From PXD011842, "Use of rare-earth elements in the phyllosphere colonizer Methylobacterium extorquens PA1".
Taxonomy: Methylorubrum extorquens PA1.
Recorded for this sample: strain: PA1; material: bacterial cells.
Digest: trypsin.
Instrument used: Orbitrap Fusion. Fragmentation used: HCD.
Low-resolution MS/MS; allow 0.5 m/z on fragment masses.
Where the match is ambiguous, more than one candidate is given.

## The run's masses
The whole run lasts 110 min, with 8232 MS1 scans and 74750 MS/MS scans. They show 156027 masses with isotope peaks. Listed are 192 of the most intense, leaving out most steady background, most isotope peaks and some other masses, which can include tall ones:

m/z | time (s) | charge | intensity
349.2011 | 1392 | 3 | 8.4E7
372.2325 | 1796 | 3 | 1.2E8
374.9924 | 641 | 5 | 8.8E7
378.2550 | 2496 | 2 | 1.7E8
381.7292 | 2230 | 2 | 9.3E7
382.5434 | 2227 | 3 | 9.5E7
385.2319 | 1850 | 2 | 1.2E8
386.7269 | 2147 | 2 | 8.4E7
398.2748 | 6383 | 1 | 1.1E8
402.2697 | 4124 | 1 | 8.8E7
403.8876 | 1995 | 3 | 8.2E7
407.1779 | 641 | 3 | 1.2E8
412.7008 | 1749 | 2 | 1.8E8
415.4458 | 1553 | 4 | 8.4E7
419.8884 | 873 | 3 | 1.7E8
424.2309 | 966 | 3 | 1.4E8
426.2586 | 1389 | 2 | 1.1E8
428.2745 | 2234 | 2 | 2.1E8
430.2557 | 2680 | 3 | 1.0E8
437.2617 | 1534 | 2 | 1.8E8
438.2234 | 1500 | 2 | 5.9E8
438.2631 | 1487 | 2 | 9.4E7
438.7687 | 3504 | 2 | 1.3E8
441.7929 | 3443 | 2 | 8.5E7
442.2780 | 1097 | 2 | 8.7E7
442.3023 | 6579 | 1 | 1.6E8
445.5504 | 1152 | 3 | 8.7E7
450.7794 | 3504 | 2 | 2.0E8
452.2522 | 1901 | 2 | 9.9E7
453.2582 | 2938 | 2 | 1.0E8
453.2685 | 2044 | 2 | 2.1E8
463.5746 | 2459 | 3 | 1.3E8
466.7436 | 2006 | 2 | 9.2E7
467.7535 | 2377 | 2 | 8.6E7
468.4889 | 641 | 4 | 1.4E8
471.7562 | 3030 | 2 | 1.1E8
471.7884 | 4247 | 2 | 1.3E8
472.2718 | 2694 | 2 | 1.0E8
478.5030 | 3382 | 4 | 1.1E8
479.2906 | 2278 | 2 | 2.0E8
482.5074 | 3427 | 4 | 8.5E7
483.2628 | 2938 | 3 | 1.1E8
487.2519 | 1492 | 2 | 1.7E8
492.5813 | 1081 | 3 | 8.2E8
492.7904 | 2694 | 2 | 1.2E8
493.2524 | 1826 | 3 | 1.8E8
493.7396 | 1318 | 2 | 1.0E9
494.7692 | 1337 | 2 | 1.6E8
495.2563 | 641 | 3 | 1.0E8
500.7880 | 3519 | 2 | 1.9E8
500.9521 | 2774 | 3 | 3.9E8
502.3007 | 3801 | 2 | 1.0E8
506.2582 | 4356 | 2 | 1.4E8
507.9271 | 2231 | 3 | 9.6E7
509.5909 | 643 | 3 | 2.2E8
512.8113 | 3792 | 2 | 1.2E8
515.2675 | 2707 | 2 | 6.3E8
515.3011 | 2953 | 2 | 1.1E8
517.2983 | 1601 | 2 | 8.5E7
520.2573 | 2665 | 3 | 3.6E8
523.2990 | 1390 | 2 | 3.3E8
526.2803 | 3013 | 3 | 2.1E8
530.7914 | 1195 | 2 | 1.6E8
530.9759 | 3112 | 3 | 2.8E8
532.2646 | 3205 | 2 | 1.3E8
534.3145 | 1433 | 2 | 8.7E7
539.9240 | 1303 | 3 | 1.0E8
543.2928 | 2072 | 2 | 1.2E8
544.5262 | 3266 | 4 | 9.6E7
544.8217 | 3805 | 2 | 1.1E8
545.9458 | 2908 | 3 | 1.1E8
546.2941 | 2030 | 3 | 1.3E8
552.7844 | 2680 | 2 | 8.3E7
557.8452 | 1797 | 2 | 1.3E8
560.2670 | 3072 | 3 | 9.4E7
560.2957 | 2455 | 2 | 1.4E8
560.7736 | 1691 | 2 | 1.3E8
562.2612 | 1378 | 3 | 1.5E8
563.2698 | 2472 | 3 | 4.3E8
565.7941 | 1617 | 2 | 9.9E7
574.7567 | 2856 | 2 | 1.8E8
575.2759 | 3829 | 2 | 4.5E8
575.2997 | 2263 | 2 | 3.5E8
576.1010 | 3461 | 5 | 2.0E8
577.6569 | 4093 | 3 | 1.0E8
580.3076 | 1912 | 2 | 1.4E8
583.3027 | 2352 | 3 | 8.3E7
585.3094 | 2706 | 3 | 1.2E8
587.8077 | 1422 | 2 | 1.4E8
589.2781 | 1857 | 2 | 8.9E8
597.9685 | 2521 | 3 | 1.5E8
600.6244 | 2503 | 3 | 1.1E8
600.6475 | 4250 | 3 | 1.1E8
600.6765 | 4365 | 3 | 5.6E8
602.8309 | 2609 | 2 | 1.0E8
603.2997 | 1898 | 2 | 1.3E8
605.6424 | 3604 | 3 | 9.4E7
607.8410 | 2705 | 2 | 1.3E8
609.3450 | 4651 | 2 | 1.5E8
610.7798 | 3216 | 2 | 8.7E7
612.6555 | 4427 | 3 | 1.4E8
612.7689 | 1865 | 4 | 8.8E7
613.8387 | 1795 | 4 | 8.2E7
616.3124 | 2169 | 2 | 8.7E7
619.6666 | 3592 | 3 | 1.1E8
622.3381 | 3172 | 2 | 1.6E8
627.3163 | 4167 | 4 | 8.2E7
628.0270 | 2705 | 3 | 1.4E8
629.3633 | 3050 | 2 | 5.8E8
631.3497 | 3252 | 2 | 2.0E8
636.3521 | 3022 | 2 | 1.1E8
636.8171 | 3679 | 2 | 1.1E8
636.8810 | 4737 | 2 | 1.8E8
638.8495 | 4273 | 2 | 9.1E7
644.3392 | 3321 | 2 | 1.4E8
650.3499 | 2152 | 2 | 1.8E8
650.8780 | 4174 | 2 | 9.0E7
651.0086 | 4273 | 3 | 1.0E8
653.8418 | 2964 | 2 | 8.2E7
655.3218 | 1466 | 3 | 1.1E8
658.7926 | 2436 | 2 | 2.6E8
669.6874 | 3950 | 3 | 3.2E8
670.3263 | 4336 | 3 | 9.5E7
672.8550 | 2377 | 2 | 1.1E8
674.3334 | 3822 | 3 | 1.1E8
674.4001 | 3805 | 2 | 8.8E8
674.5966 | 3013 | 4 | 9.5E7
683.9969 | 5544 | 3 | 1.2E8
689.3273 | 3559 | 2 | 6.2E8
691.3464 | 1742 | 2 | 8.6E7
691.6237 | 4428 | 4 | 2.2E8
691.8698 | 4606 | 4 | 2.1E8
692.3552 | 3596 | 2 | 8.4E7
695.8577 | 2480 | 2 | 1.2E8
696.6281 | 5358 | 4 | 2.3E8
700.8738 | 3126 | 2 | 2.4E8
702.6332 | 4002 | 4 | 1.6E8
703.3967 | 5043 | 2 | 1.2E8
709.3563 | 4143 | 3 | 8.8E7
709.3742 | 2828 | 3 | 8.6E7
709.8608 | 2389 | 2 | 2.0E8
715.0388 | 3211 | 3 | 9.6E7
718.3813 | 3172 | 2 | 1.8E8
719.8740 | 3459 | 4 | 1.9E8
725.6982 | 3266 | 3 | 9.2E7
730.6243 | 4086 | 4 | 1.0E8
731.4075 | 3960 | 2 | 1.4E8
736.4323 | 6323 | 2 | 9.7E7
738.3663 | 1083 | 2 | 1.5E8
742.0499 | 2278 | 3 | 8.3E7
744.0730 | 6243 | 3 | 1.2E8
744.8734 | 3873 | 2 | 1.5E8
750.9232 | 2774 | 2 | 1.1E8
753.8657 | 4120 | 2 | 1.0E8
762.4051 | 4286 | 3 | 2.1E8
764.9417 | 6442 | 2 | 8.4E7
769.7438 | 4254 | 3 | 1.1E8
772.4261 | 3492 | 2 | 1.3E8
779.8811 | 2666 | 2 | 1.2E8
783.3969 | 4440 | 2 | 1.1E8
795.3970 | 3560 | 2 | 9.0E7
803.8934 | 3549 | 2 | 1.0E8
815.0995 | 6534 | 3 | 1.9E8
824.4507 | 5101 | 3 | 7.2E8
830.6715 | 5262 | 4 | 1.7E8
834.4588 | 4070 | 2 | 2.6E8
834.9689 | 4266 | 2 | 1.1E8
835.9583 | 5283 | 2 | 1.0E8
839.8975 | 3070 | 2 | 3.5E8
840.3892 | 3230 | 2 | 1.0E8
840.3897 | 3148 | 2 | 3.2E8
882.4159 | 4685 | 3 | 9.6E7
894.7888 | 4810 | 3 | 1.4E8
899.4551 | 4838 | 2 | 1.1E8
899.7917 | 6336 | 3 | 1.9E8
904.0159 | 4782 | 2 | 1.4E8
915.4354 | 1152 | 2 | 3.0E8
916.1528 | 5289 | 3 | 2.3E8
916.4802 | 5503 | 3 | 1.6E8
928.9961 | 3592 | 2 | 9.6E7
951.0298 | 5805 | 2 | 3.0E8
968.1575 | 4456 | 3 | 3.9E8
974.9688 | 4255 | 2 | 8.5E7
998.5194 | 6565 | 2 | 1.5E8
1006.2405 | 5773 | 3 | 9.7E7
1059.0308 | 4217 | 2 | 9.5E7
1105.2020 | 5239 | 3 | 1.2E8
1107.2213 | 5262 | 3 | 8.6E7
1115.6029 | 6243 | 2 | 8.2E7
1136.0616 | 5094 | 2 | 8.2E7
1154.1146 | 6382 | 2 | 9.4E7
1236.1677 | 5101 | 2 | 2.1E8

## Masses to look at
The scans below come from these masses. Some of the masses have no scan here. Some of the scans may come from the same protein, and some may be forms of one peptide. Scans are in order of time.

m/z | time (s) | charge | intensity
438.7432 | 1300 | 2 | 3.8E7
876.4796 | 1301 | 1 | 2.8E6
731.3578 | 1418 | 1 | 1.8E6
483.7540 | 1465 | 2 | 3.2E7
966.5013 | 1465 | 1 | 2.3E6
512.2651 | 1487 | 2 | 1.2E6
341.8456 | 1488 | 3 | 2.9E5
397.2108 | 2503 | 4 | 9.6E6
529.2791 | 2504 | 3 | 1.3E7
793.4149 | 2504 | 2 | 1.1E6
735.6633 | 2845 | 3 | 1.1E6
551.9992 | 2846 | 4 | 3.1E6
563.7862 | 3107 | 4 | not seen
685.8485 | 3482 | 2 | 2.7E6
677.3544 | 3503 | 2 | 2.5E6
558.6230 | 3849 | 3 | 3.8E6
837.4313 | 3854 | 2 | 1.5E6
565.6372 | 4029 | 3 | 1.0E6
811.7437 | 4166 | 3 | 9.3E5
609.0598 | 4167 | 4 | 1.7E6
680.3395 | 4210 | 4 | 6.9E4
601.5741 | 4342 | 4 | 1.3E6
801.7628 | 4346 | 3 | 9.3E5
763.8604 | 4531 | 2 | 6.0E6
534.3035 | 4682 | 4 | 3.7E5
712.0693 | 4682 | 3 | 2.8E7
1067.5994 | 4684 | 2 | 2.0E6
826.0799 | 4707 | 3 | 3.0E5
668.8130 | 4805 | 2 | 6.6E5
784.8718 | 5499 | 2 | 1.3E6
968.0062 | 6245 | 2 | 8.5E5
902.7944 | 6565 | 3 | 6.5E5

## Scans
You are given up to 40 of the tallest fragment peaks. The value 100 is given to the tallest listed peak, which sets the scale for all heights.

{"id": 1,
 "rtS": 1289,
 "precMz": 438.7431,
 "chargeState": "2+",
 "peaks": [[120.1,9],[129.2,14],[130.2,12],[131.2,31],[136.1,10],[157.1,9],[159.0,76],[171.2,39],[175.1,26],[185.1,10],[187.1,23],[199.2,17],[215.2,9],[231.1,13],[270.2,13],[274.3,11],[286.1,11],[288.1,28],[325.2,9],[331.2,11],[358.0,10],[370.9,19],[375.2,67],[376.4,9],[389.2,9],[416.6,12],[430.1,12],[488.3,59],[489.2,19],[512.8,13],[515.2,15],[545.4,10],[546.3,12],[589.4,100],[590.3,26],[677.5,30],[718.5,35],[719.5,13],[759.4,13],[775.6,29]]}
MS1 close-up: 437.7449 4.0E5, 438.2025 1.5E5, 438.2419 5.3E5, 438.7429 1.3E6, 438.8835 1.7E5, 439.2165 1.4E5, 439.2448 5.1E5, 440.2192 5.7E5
Leading candidate: TGETITVR
Confidence: confident, 99%
Source protein: Sulfate ABC transporter substrate-binding protein (KEC54_03190, A0AAX3WGA7, Methylorubrum extorquens)
Matched peaks: a2 at 131.2, y1-H2O at 157.1, b2 at 159.0, y1 at 175.1, y2 at 274.3, b3 at 288.1, y3 at 375.2, y3 isotope at 376.4, b4 at 389.2, y4 at 488.3, y4 isotope at 489.2, y5 at 589.4, y5 isotope at 590.3, y6 at 718.5, y6 isotope at 719.5

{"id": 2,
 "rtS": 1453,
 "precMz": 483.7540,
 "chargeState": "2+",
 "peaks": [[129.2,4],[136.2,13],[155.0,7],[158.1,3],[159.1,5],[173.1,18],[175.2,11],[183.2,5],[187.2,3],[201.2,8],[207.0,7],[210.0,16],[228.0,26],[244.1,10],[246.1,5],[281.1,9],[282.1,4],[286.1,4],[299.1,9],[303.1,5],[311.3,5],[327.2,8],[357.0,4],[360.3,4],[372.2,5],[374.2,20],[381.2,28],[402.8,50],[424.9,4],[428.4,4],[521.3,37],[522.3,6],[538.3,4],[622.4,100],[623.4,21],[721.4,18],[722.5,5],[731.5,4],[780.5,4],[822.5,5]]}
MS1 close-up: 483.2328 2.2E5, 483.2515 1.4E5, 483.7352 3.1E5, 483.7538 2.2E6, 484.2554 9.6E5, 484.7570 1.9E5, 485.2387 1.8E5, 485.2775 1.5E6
Leading candidate: GSTVTFAQR
Confidence: confident, 99%
Source protein: Sulfate ABC transporter substrate-binding protein (KEC54_03190, A0AAX3WGA7, Methylorubrum extorquens)
Matched peaks: y1-NH3 at 158.1, y1 at 175.2, b3-H2O at 228.0, b3 at 246.1, y2-NH3 at 286.1, y2 at 303.1, b4-H2O at 327.2, y3 at 374.2, y7-H2O++ at 402.8, y4 at 521.3, y4 isotope at 522.3, y5 at 622.4, y5 isotope at 623.4, y6 at 721.4, y6 isotope at 722.5, y7 at 822.5

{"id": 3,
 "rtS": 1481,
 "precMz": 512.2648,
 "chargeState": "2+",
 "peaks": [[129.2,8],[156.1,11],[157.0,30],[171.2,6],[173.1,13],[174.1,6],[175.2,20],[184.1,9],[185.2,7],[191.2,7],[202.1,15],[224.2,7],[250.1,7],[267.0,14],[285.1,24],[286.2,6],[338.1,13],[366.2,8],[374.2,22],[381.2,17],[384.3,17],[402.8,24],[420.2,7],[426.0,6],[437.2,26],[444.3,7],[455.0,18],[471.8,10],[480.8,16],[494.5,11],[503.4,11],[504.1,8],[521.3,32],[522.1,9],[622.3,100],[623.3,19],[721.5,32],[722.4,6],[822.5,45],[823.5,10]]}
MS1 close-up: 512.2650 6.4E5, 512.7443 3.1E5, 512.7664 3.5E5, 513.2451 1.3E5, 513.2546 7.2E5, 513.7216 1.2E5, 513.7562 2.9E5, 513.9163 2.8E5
Relative to scan 2, the neutral mass is about 57.02 Da heavier. The peaks in common include that scan's y1, y3, y4, y5, y6 and y7.
Leading candidate: [+57.0215]-GSTVTFAQR
Confidence: probable, 85%
Other possibilities: anything else - unlikely, 15%
Source protein: Sulfate ABC transporter substrate-binding protein (KEC54_03190, A0AAX3WGA7, Methylorubrum extorquens)
Matched peaks: y1 at 175.2, b2-H2O at 184.1, b2 at 202.1, b3-H2O at 285.1, y3 at 374.2, b4-H2O at 384.3, y7-H2O++ at 402.8, y4 at 521.3, y4 isotope at 522.1, y5 at 622.3, y5 isotope at 623.3, y6 at 721.5, y6 isotope at 722.4, y7 at 822.5, y7 isotope at 823.5

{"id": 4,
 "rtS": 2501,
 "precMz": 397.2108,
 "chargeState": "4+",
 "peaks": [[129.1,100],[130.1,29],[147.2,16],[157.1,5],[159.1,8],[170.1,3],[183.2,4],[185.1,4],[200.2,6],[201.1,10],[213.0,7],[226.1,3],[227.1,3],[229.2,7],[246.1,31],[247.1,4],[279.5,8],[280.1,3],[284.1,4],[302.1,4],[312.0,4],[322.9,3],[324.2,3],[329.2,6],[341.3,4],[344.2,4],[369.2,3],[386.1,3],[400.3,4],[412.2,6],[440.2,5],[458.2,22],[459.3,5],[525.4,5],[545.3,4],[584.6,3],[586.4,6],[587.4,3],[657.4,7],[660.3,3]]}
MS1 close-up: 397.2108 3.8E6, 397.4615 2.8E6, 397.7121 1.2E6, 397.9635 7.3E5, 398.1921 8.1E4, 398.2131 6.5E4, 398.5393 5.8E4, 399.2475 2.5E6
Leading candidate: GVKDWDDLAKPDVK
Confidence: confident, 99%
Source protein: Sulfate ABC transporter substrate-binding protein (KEC54_03190, A0AAX3WGA7, Methylorubrum extorquens)
Matched peaks: a2 or y1-H2O at 129.1, y1 at 147.2, b2 at 157.1, imm. W at 159.1, y2-NH3 at 229.2, y2 at 246.1, y3-NH3 at 344.2, b4 at 400.3, y4 at 458.2, y4 isotope at 459.3, y6 at 657.4

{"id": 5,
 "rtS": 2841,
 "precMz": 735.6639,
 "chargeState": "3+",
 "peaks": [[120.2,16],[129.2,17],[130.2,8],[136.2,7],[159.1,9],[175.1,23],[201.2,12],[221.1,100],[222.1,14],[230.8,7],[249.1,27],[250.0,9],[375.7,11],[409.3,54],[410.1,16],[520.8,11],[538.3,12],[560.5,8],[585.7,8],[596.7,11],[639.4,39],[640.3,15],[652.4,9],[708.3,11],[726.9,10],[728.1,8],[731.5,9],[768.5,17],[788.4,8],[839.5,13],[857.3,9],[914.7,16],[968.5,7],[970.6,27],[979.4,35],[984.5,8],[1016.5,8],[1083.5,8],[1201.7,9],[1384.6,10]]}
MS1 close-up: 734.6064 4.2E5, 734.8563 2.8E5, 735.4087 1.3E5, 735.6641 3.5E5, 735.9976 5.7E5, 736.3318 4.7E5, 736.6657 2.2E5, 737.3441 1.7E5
Leading candidate: TFEDSKIDWDEAETEPHR
Confidence: confident, 99%
Source protein: Malto-oligosyltrehalose trehalohydrolase (TK0001_3087, A0A2N9AQW4, Methylorubrum extorquens)
Matched peaks: imm. F at 120.2, imm. W at 159.1, y1 at 175.1, a2 at 221.1, b2 at 249.1, y3 at 409.3, y3 isotope at 410.1, y4 at 538.3, y5 at 639.4, y5 isotope at 640.3, b6 at 708.3, y6 at 768.5, y7 at 839.5, y14++ at 857.3, y15++ at 914.7, y8 at 968.5, y16++ at 979.4, y9 at 1083.5, y11 at 1384.6

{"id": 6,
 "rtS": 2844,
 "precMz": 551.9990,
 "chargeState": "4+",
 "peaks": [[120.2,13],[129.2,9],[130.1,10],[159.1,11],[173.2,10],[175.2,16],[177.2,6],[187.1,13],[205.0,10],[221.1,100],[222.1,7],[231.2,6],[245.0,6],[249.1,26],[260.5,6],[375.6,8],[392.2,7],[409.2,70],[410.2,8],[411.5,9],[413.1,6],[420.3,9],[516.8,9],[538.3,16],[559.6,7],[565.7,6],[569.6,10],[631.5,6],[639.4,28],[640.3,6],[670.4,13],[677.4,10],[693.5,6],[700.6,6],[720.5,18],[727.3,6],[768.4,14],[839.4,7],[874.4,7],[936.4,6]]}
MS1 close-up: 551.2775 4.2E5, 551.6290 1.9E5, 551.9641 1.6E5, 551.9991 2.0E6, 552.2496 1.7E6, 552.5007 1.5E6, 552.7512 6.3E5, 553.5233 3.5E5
Same neutral mass as scan 5, in a different charge state and at about the same time. Recurring here: that scan's b2, y1, y3, y4, y5, y6 and y7.
Leading candidate: TFEDSKIDWDEAETEPHR
Confidence: confident, 99%
Source protein: Malto-oligosyltrehalose trehalohydrolase (TK0001_3087, A0A2N9AQW4, Methylorubrum extorquens)
Matched peaks: imm. F at 120.2, imm. W at 159.1, y1 at 175.2, a2 at 221.1, b2-H2O at 231.2, b2 at 249.1, y3-NH3 at 392.2, y3 at 409.2, y3 isotope at 410.2, b7++ at 411.5, y7++ at 420.3, y4 at 538.3, y5 at 639.4, y5 isotope at 640.3, y6 at 768.4, y7 at 839.4, b8 at 936.4

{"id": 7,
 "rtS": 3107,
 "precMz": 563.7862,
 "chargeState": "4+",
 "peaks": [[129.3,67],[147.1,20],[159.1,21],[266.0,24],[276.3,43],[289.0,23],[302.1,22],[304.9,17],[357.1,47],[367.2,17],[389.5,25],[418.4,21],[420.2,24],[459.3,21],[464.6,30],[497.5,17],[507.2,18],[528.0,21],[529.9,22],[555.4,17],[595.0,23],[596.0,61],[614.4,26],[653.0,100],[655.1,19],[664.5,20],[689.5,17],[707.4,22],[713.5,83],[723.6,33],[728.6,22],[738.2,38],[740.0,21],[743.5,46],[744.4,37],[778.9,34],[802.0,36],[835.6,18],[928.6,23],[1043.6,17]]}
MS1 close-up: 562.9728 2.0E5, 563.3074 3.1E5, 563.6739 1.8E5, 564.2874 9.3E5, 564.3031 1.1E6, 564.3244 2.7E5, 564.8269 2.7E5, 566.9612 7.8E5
Leading candidate: HQTPWGAGINFDGKESGPVVR
Confidence: confident, 99%
Source protein: Malto-oligosyltrehalose trehalohydrolase (TK0001_3087, A0A2N9AQW4, Methylorubrum extorquens)
Matched peaks: imm. W at 159.1, b3 at 367.2, b8++ at 418.4, b17+++ at 595.0, y11++ at 596.0, y6 at 614.4, y12++ at 653.0, b6-H2O at 689.5, b6 at 707.4, y14++ at 738.2, y7 at 743.5, y16++ at 802.0, b8 at 835.6, y9 at 928.6, y10 at 1043.6

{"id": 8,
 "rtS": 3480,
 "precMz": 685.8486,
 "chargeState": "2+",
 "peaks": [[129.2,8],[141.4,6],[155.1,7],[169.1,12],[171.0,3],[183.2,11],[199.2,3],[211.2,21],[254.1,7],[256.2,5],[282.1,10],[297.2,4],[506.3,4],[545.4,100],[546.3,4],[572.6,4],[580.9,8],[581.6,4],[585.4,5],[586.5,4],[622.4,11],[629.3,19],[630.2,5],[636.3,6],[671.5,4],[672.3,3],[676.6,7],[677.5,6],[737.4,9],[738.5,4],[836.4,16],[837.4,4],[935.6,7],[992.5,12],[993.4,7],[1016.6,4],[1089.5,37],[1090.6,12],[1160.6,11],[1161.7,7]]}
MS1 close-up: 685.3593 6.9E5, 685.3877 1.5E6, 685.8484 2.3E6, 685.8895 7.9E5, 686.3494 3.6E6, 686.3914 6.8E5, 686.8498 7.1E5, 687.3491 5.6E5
Leading candidate: IPAPGVVDC[+57.0215]TWR
Confidence: confident, 99%
Source protein: Malto-oligosyltrehalose trehalohydrolase (TK0001_3087, A0A2N9AQW4, Methylorubrum extorquens)
Matched peaks: a2 at 183.2, b2 at 211.2, a3 at 254.1, b3 at 282.1, y9++ at 545.4, y10++ at 580.9, y4 at 622.4, y11++ at 629.3, y5 at 737.4, y5 isotope at 738.5, y6 at 836.4, y6 isotope at 837.4, y7 at 935.6, y8 at 992.5, y8 isotope at 993.4, y9 at 1089.5, y9 isotope at 1090.6, y10 at 1160.6, y10 isotope at 1161.7

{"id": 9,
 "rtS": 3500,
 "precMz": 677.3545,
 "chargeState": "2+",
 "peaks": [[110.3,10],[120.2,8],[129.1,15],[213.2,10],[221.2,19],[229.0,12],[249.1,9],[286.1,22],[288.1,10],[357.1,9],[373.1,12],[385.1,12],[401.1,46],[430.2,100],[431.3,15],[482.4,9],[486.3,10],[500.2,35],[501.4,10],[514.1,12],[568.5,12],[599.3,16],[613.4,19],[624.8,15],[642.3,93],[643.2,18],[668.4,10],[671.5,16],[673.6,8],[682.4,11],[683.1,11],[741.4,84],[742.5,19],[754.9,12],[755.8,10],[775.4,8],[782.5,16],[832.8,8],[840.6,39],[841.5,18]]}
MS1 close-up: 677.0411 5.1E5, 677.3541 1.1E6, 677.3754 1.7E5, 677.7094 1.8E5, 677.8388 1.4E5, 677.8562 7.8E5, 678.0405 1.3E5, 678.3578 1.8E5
Leading candidate: IDGDLVVPDPASR
Confidence: confident, 99%
Source protein: Malto-oligosyltrehalose trehalohydrolase (TK0001_3087, A0A2N9AQW4, Methylorubrum extorquens)
Matched peaks: b2 at 229.0, b3 at 286.1, a4 at 373.1, b4 at 401.1, y4 at 430.2, y4 isotope at 431.3, a5 at 486.3, b5 at 514.1, b6 at 613.4, y6 at 642.3, y6 isotope at 643.2, parent-H2O++ at 668.4, y7 at 741.4, y7 isotope at 742.5, y8 at 840.6, y8 isotope at 841.5

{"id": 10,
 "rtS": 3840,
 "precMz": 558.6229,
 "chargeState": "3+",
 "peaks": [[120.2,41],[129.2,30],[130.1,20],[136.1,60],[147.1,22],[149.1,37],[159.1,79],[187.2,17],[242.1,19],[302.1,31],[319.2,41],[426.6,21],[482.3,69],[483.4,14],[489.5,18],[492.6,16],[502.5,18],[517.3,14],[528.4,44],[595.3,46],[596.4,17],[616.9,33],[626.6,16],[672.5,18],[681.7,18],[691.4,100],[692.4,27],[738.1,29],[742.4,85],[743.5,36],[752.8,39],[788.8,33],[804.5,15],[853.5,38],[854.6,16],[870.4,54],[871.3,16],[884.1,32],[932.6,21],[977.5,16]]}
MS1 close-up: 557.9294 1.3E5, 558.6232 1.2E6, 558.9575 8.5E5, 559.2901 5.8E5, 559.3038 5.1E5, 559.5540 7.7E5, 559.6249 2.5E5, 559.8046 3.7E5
Leading candidate: KQAEAYLQFLYGDK
Confidence: confident, 99%
Source protein: Sulfate ABC transporter substrate-binding protein (KEC54_03190, A0AAX3WGA7, Methylorubrum extorquens)
Matched peaks: imm. F at 120.2, b2++ at 129.2, imm. Y at 136.1, y1 at 147.1, y4++ at 242.1, y3 at 319.2, y4 at 482.3, y4 isotope at 483.4, y8++ at 492.6, b5 at 528.4, y5 at 595.3, y5 isotope at 596.4, b6 at 691.4, b6 isotope at 692.4, y6 at 742.4, y6 isotope at 743.5, b7 at 804.5, y7 at 870.4, y7 isotope at 871.3, b8 at 932.6

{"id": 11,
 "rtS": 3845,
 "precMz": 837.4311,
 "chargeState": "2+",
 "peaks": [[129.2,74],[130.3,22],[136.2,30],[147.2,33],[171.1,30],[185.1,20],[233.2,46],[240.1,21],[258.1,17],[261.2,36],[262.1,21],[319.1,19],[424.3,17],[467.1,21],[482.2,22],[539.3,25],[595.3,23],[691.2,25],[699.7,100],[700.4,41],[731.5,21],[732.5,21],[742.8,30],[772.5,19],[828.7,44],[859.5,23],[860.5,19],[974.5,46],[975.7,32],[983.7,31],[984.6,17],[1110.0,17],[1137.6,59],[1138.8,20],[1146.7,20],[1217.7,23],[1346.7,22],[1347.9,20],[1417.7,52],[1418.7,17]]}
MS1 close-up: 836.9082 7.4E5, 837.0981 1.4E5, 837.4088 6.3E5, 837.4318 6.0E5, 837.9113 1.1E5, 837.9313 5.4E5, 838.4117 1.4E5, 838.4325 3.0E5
The same neutral mass as scan 10, in a different charge state and at about the same time. Recurring here: scan 10's y1, y3, y4 and y5.
Leading candidate: KQAEAYLQFLYGDK
Confidence: confident, 99%
Source protein: Sulfate ABC transporter substrate-binding protein (KEC54_03190, A0AAX3WGA7, Methylorubrum extorquens)
Matched peaks: y1-H2O at 129.2, imm. Y at 136.2, y1 at 147.2, b2-NH3 at 240.1, y3 at 319.1, b8++ at 467.1, y4 at 482.2, y5 at 595.3, y12-H2O++ at 700.4, parent-H2O++ at 828.7, y8 at 983.7, y8 isotope at 984.6, y9 at 1146.7, y10 at 1217.7, y11 at 1346.7, y11 isotope at 1347.9, y12 at 1417.7, y12 isotope at 1418.7

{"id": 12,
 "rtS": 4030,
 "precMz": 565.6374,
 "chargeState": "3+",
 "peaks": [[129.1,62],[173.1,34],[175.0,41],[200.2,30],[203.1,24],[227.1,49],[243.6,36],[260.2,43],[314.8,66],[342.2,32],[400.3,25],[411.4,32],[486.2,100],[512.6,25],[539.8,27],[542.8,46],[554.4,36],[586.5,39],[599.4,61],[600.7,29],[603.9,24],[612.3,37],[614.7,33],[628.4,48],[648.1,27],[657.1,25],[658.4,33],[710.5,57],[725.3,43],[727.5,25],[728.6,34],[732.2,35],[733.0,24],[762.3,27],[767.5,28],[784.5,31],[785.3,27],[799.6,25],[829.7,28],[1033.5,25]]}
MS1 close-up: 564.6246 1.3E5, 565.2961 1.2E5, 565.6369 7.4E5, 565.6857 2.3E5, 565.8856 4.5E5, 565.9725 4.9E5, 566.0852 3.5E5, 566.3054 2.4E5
Leading candidate: [+43.0058]-EAAKPEDLAQLPEIK
Confidence: probable, 85%
Other possibilities: anything else - unlikely, 15%
Source protein: Sulfate ABC transporter substrate-binding protein (KEC54_03190, A0AAX3WGA7, Methylorubrum extorquens)
Matched peaks: y1-H2O at 129.1, b1 at 173.1, y2 at 260.2, y4 at 486.2, b10-H2O++ at 539.8, y5 at 599.4, y6 at 727.5, y14++ at 762.3, b7 at 784.5

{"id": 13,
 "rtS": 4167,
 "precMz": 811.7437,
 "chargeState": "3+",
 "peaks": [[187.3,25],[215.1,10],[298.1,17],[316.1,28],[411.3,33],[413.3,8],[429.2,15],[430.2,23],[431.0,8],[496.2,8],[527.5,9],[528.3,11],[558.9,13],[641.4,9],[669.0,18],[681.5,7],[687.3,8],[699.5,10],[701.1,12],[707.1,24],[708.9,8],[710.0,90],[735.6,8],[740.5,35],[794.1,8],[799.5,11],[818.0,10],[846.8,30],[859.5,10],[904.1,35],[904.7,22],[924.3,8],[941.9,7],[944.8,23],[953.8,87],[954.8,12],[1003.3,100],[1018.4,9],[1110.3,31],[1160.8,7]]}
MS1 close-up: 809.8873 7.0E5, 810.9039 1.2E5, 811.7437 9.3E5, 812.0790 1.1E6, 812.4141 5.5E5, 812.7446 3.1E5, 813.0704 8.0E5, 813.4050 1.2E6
Leading candidate: DVTLVVDGTDHPIPDVGEGWRR
Confidence: confident, 99%
Source protein: Malto-oligosyltrehalose trehalohydrolase (TK0001_3087, A0A2N9AQW4, Methylorubrum extorquens)
Matched peaks: b2 at 215.1, b3-H2O at 298.1, b3 at 316.1, b4 at 429.2, y7++ at 430.2, b5 at 528.3, y11++ at 641.4, y18+++ at 669.0, y12++ at 710.0, y20+++ at 740.5, b8 at 799.5, y14++ at 818.0, y15++ at 846.8, y7 at 859.5, y16++ at 904.1, y17++ at 953.8, y18++ at 1003.3, y20++ at 1110.3

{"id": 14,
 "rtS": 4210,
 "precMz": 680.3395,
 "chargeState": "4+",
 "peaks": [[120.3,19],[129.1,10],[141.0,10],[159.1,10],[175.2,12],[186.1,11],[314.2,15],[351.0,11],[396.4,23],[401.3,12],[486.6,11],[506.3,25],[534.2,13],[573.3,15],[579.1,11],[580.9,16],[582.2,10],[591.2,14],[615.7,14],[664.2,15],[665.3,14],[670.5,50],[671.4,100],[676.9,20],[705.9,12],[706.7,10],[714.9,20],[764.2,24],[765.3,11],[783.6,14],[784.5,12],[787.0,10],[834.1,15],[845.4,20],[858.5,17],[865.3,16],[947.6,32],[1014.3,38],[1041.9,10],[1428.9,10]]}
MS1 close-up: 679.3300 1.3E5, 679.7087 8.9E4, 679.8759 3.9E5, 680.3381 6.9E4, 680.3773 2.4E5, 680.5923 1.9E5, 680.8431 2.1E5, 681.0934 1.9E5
Leading candidate: GEPSAHLPPSAFVTFLQNHDQVGNR
Confidence: confident, 99%
Source protein: Malto-oligosyltrehalose trehalohydrolase (TK0001_3087, A0A2N9AQW4, Methylorubrum extorquens)
Matched peaks: imm. F at 120.3, a2 at 159.1, y1 at 175.2, y9++ at 534.2, y5 at 573.3, b6 at 579.1, y11++ or a7 at 664.2, y18-H2O+++ or y6-H2O at 670.5, y6-NH3 at 671.4, y12-H2O++ at 705.9, y12++ at 714.9, y21+++ at 783.6, a9 at 858.5, b18++ at 947.6, y18++ at 1014.3, y12 at 1428.9

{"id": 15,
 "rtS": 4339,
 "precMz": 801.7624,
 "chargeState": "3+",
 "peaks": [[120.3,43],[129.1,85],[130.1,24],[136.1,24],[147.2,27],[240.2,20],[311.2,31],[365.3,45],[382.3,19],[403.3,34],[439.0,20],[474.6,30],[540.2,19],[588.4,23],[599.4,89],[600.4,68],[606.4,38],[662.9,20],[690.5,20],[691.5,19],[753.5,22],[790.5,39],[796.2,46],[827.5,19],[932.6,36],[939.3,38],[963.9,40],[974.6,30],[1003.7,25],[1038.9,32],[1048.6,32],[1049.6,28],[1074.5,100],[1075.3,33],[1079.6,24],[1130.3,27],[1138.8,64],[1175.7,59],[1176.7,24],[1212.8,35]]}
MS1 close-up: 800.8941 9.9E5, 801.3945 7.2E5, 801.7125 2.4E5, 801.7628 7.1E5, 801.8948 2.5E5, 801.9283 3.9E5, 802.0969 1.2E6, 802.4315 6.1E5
Relative to scan 10, the neutral mass is about 729.42 Da heavier. Recurring here: scan 10's b8 and y1. Moved by the same mass, divided by the ion's charge: that scan's y3 to 1048.6 (y10 here), y4++ to 606.4 (y11++ here).
Leading candidate: KQAEAYLQFLYGDKAQAIFAK
Confidence: confident, 99%
Source protein: Sulfate ABC transporter substrate-binding protein (KEC54_03190, A0AAX3WGA7, Methylorubrum extorquens)
Matched peaks: imm. F at 120.3, y1-H2O or b2++ at 129.1, imm. Y at 136.1, y1 at 147.2, b3-NH3 at 311.2, y3 at 365.3, y8++ at 439.0, b9++ at 540.2, y11++ at 606.4, y12++ at 662.9, parent-H2O+++ at 796.2, b8 at 932.6, b17++ at 963.9, y18++ at 1038.9, y10 at 1048.6, y19++ at 1074.5, b9 at 1079.6

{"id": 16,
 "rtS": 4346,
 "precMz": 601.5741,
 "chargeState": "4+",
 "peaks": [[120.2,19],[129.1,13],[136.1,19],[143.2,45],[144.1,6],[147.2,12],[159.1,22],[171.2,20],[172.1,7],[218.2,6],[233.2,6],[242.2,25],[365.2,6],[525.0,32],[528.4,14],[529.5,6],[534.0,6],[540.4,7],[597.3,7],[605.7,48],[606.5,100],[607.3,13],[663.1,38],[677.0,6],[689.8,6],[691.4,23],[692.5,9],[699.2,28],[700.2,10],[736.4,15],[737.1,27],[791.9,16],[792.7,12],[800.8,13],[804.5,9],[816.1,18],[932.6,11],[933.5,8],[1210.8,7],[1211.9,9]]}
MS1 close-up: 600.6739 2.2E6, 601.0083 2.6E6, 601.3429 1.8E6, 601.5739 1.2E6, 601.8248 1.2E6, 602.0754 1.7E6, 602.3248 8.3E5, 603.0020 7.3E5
The same neutral mass as scan 15, in a different charge state and at about the same time. The peaks in common include that scan's b8, b9++, y1, y3, y11++ and y12++.
Leading candidate: KQAEAYLQFLYGDKAQAIFAK
Confidence: confident, 99%
Source protein: Sulfate ABC transporter substrate-binding protein (KEC54_03190, A0AAX3WGA7, Methylorubrum extorquens)
Matched peaks: imm. F at 120.2, y1-H2O or b2++ at 129.1, imm. Y at 136.1, y1 at 147.2, y2 at 218.2, y3 at 365.2, y10++ at 525.0, b5 at 528.4, b5 isotope at 529.5, b9++ at 540.4, y11++ at 606.5, y12++ at 663.1, b6 at 691.4, b6 isotope at 692.5, y13++ at 736.4, y14++ at 800.8, b7 at 804.5, b8 at 932.6, b8 isotope at 933.5, y11 at 1211.9

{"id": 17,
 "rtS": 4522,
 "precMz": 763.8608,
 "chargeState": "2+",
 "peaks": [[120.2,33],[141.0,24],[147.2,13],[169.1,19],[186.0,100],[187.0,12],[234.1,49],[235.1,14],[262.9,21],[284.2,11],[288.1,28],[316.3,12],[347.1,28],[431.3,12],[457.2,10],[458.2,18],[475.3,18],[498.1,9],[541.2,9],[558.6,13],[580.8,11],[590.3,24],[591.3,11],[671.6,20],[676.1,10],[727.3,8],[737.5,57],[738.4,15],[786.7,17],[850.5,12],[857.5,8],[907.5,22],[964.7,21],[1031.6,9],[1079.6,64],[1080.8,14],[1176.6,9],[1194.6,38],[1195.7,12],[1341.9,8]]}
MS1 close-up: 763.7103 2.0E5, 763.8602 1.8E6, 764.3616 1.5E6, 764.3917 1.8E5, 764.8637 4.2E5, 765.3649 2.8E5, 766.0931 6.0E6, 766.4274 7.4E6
Leading candidate: ANFDN[+0.9840]GGLFDQLSK
Confidence: confident, 99%
Source protein: Sulfate ABC transporter substrate-binding protein (KEC54_03190, A0AAX3WGA7, Methylorubrum extorquens)
Matched peaks: imm. F at 120.2, y1 at 147.2, b2-NH3 at 169.1, b2 at 186.0, y2 at 234.1, b3-NH3 at 316.3, y3 at 347.1, b4-NH3 at 431.3, y4-H2O at 457.2, y4-NH3 at 458.2, y4 at 475.3, y5 at 590.3, y5 isotope at 591.3, y12++ at 671.6, y6 at 737.5, y6 isotope at 738.4, y7 at 850.5, y8 at 907.5, y9 at 964.7, y10 at 1079.6, y11-H2O at 1176.6, y11 at 1194.6, y11 isotope at 1195.7, y12 at 1341.9

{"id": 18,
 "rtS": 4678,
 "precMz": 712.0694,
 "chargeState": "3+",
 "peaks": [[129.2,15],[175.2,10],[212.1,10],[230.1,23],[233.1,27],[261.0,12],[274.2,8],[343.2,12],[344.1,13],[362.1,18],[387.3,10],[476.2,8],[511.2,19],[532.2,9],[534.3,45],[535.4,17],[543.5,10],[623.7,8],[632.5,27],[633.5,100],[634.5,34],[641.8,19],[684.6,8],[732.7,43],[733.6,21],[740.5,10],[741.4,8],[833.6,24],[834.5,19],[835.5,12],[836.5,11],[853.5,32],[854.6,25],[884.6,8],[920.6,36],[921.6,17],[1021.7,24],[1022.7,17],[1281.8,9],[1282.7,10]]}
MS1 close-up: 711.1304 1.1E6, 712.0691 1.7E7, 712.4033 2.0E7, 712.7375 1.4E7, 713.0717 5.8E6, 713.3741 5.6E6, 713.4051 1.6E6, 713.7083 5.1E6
Leading candidate: TKLPNEGLPYTSTVVFLVR
Confidence: confident, 99%
Source protein: Sulfate ABC transporter substrate-binding protein (KEC54_03190, A0AAX3WGA7, Methylorubrum extorquens)
Matched peaks: y1 at 175.2, b2-H2O at 212.1, b2 at 230.1, y2 at 274.2, b3 at 343.2, y3 at 387.3, b9++ at 476.2, y9++ at 511.2, y4 at 534.3, y4 isotope at 535.4, y11-H2O++ at 632.5, y5 at 633.5, y5 isotope at 634.5, y11++ at 641.8, y6 at 732.7, y6 isotope at 733.6, b7 at 740.5, y7 at 833.6, b8 at 853.5, y8 at 920.6, y8 isotope at 921.6, y9 at 1021.7, y9 isotope at 1022.7, y11 at 1281.8

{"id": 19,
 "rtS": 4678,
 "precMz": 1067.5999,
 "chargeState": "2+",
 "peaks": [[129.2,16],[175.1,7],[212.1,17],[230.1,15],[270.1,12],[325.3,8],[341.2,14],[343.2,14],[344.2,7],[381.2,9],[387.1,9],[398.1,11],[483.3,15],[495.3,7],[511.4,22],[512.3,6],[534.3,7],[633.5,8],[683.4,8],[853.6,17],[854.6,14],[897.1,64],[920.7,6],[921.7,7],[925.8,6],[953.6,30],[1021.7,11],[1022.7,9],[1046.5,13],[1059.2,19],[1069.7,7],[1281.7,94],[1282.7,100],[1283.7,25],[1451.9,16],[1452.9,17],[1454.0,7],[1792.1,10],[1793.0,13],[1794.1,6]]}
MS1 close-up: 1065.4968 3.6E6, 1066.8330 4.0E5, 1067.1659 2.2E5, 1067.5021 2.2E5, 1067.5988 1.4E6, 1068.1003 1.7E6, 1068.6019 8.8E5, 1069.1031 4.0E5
The same neutral mass as scan 18, in a different charge state and at about the same time. The peaks in common include scan 18's y1, y3, y4, y5, y8, y9, y9++ and y11.
Leading candidate: TKLPNEGLPYTSTVVFLVR
Confidence: confident, 99%
Source protein: Sulfate ABC transporter substrate-binding protein (KEC54_03190, A0AAX3WGA7, Methylorubrum extorquens)
Matched peaks: y1 at 175.1, b2-H2O at 212.1, b2 at 230.1, b3-H2O at 325.3, b3 at 343.2, y3 at 387.1, y9++ at 511.4, y4 at 534.3, y5 at 633.5, b6 at 683.4, b8 at 853.6, y8 at 920.7, y9 at 1021.7, y9 isotope at 1022.7, y11 at 1281.7, y13 at 1451.9, y13 isotope at 1452.9, y16 at 1792.1, y16 isotope at 1793.0

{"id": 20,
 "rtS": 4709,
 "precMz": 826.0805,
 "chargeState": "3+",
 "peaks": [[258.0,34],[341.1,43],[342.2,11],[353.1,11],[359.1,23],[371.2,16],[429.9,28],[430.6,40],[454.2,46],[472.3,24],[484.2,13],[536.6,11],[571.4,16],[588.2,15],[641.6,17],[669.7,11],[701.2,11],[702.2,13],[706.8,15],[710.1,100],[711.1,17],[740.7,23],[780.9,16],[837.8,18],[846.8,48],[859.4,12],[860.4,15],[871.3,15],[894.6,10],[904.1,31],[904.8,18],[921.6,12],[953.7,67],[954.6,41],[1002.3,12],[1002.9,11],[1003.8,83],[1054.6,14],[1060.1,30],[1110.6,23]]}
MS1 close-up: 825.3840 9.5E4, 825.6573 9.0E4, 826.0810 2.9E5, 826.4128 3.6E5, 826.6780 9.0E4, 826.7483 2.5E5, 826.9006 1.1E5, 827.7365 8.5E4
Leading candidate: [+43.0058]-DVTLVVDGTDHPIPDVGEGWRR
Confidence: possible, 40%
Other possibilities: anything else - possible, 60%
Source protein: Malto-oligosyltrehalose trehalohydrolase (TK0001_3087, A0A2N9AQW4, Methylorubrum extorquens), if the peptide is right
Matched peaks: b2 at 258.0, b3-H2O at 341.1, b3 at 359.1, y7++ at 430.6, b4-H2O at 454.2, b4 at 472.3, b5 at 571.4, y11++ at 641.6, y19+++ at 706.8, y12++ at 710.1, y20+++ at 740.7, y15++ at 846.8, y7 at 859.4, y16++ at 904.1, y17++ at 953.7, y18++ at 1002.9

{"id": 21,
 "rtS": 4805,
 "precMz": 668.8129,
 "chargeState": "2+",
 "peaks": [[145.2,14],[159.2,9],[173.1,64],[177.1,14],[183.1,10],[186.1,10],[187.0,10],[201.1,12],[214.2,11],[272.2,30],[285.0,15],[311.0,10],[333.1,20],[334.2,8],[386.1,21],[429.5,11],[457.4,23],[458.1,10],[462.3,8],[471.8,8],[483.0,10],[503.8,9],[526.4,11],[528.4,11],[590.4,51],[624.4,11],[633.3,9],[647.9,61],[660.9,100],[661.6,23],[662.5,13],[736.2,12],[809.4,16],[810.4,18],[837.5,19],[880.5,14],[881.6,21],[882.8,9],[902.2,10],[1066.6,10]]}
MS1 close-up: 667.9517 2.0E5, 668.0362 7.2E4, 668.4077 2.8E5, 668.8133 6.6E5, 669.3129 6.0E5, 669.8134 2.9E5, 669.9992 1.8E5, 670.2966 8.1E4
Leading candidate: [+43.0058]-EVNAAFAEEWK
Confidence: probable, 90%
Source protein: Sulfate ABC transporter substrate-binding protein (KEC54_03190, A0AAX3WGA7, Methylorubrum extorquens)
Matched peaks: a1 at 145.2, imm. W at 159.2, b1 at 173.1, b2 at 272.2, y2 at 333.1, b3 at 386.1, b4 at 457.4, y3 at 462.3, b5 at 528.4, y6 at 809.4, y7 at 880.5

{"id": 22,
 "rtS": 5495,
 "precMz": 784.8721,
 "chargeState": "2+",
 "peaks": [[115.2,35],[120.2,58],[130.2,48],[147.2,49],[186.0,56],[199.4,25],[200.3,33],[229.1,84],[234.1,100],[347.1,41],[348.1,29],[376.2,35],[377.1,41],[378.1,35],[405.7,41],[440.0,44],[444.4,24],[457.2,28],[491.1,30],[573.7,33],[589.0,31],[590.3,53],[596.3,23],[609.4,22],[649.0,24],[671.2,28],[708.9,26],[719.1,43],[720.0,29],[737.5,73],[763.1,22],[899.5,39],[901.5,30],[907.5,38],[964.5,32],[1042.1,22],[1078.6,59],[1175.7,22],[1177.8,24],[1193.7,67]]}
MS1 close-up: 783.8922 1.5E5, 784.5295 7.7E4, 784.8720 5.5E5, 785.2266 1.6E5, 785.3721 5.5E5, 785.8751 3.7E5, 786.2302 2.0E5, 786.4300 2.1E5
Relative to scan 17, the neutral mass is about 42.02 Da heavier. Recurring here: scan 17's y1, y2, y3, y5, y6, y8, y9 and y12++.
Leading candidate: [+43.0058]-ANFDNGGLFDQLSK
Confidence: probable, 90%
Source protein: Sulfate ABC transporter substrate-binding protein (KEC54_03190, A0AAX3WGA7, Methylorubrum extorquens)
Matched peaks: b1 at 115.2, imm. F at 120.2, y1 at 147.2, b2 at 229.1, y2 at 234.1, y3 at 347.1, b3 at 376.2, y4-H2O at 457.2, b4 at 491.1, y5 at 590.3, y12++ at 671.2, y6 at 737.5, y8 at 907.5, y9 at 964.5, y10 at 1078.6, y11-H2O at 1175.7, y11 at 1193.7

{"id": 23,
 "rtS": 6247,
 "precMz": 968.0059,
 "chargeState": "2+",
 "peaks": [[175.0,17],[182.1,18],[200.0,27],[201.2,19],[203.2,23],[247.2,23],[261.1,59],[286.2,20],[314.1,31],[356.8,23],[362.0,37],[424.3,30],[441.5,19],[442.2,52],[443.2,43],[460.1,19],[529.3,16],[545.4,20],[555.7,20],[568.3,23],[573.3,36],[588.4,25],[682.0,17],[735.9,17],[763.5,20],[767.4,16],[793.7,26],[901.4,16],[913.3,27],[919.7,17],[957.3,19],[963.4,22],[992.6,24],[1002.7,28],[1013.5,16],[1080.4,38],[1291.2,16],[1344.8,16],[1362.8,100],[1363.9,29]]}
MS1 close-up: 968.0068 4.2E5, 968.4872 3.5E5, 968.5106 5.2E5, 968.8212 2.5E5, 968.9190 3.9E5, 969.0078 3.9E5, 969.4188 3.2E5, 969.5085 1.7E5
Leading candidate: QAMELPSWTGVFLIGGTK
Confidence: probable, 90%
Source protein: Malto-oligosyltrehalose trehalohydrolase (TK0001_3087, A0A2N9AQW4, Methylorubrum extorquens)
Matched peaks: b2-H2O at 182.1, b2 at 200.0, b3-NH3 at 314.1, y4 at 362.0, b4-H2O at 442.2, b4 at 460.1, b5 at 573.3, y6 at 588.4, y13++ at 682.0, y10 at 992.6, y13-H2O at 1344.8, y13 at 1362.8, y13 isotope at 1363.9

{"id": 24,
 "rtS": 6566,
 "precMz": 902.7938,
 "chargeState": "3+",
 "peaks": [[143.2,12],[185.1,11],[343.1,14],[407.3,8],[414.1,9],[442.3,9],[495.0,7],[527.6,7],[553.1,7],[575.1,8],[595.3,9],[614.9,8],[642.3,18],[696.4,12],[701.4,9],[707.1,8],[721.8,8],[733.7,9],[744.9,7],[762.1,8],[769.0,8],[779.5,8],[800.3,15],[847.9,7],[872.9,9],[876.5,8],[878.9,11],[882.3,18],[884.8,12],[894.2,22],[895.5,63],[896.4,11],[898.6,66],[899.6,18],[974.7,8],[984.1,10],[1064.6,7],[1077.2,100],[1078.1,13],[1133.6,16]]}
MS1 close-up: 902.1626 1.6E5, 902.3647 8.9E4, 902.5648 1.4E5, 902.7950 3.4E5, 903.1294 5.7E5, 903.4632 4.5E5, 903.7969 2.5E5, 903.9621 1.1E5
Leading candidate: GLGDVLPTWENEAFLVLEEFGKDK
Confidence: possible, 60%
Other possibilities: anything else - possible, 40%
Source protein: Sulfate ABC transporter substrate-binding protein (KEC54_03190, A0AAX3WGA7, Methylorubrum extorquens), if the peptide is right
Matched peaks: a2 at 143.2, b4 at 343.1, b5 at 442.3, y15++ at 884.8, y9 at 1064.6, y19++ at 1133.6

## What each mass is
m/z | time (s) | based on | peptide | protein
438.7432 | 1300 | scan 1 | TGETITVR | Sulfate ABC transporter substrate-binding protein (A0AAX3WGA7)
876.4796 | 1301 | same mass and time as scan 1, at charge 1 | TGETITVR | Sulfate ABC transporter substrate-binding protein (A0AAX3WGA7)
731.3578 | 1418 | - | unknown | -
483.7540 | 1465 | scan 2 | GSTVTFAQR | Sulfate ABC transporter substrate-binding protein (A0AAX3WGA7)
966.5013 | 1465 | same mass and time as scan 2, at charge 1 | GSTVTFAQR | Sulfate ABC transporter substrate-binding protein (A0AAX3WGA7)
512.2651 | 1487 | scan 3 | [+57.0215]-GSTVTFAQR | Sulfate ABC transporter substrate-binding protein (A0AAX3WGA7)
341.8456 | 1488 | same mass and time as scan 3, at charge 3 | [+57.0215]-GSTVTFAQR | Sulfate ABC transporter substrate-binding protein (A0AAX3WGA7)
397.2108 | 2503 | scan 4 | GVKDWDDLAKPDVK | Sulfate ABC transporter substrate-binding protein (A0AAX3WGA7)
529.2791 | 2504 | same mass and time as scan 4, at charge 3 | GVKDWDDLAKPDVK | Sulfate ABC transporter substrate-binding protein (A0AAX3WGA7)
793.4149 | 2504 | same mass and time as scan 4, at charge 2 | GVKDWDDLAKPDVK | Sulfate ABC transporter substrate-binding protein (A0AAX3WGA7)
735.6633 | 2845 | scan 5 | TFEDSKIDWDEAETEPHR | Malto-oligosyltrehalose trehalohydrolase (A0A2N9AQW4)
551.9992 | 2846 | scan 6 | TFEDSKIDWDEAETEPHR | Malto-oligosyltrehalose trehalohydrolase (A0A2N9AQW4)
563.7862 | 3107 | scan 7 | HQTPWGAGINFDGKESGPVVR | Malto-oligosyltrehalose trehalohydrolase (A0A2N9AQW4)
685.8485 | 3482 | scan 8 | IPAPGVVDC[+57.0215]TWR | Malto-oligosyltrehalose trehalohydrolase (A0A2N9AQW4)
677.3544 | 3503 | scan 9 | IDGDLVVPDPASR | Malto-oligosyltrehalose trehalohydrolase (A0A2N9AQW4)
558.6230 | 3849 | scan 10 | KQAEAYLQFLYGDK | Sulfate ABC transporter substrate-binding protein (A0AAX3WGA7)
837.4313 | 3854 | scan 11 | KQAEAYLQFLYGDK | Sulfate ABC transporter substrate-binding protein (A0AAX3WGA7)
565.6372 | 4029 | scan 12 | [+43.0058]-EAAKPEDLAQLPEIK | Sulfate ABC transporter substrate-binding protein (A0AAX3WGA7)
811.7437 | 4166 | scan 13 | DVTLVVDGTDHPIPDVGEGWRR | Malto-oligosyltrehalose trehalohydrolase (A0A2N9AQW4)
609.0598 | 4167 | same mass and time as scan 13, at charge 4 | DVTLVVDGTDHPIPDVGEGWRR | Malto-oligosyltrehalose trehalohydrolase (A0A2N9AQW4)
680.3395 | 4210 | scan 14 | GEPSAHLPPSAFVTFLQNHDQVGNR | Malto-oligosyltrehalose trehalohydrolase (A0A2N9AQW4)
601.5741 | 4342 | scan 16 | KQAEAYLQFLYGDKAQAIFAK | Sulfate ABC transporter substrate-binding protein (A0AAX3WGA7)
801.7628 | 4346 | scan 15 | KQAEAYLQFLYGDKAQAIFAK | Sulfate ABC transporter substrate-binding protein (A0AAX3WGA7)
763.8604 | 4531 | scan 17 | ANFDN[+0.9840]GGLFDQLSK | Sulfate ABC transporter substrate-binding protein (A0AAX3WGA7)
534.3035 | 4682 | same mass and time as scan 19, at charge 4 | TKLPNEGLPYTSTVVFLVR | Sulfate ABC transporter substrate-binding protein (A0AAX3WGA7)
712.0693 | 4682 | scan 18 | TKLPNEGLPYTSTVVFLVR | Sulfate ABC transporter substrate-binding protein (A0AAX3WGA7)
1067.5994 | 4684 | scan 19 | TKLPNEGLPYTSTVVFLVR | Sulfate ABC transporter substrate-binding protein (A0AAX3WGA7)
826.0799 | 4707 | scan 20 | [+43.0058]-DVTLVVDGTDHPIPDVGEGWRR (only a guess) | Malto-oligosyltrehalose trehalohydrolase (A0A2N9AQW4), if the peptide is right
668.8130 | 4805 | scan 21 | [+43.0058]-EVNAAFAEEWK | Sulfate ABC transporter substrate-binding protein (A0AAX3WGA7)
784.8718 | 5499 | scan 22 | [+43.0058]-ANFDNGGLFDQLSK | Sulfate ABC transporter substrate-binding protein (A0AAX3WGA7)
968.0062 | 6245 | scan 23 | QAMELPSWTGVFLIGGTK | Malto-oligosyltrehalose trehalohydrolase (A0A2N9AQW4)
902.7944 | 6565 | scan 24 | GLGDVLPTWENEAFLVLEEFGKDK (uncertain) | Sulfate ABC transporter substrate-binding protein (A0AAX3WGA7), if the peptide is right

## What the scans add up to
- Scans 1, 2, 3, 4, 10, 11, 12, 15, 16, 17, 18, 19, 21 and 22: 9 peptides of Sulfate ABC transporter substrate-binding protein (KEC54_03190, A0AAX3WGA7, Methylorubrum extorquens). These scans cover residues 60-70, 73-80, 126-144, 150-163, 217-225, 279-299, 308-322 and 339-352 of its 355 residues. Scan 24 may belong here too.
- Scans 5, 6, 7, 8, 9, 13, 14 and 23: 7 peptides of Malto-oligosyltrehalose trehalohydrolase (TK0001_3087, A0A2N9AQW4, Methylorubrum extorquens). These scans cover residues 29-50, 66-78, 221-241, 377-401, 489-506, 538-549 and 584-601 of its 601 residues. Scan 20 may belong here too.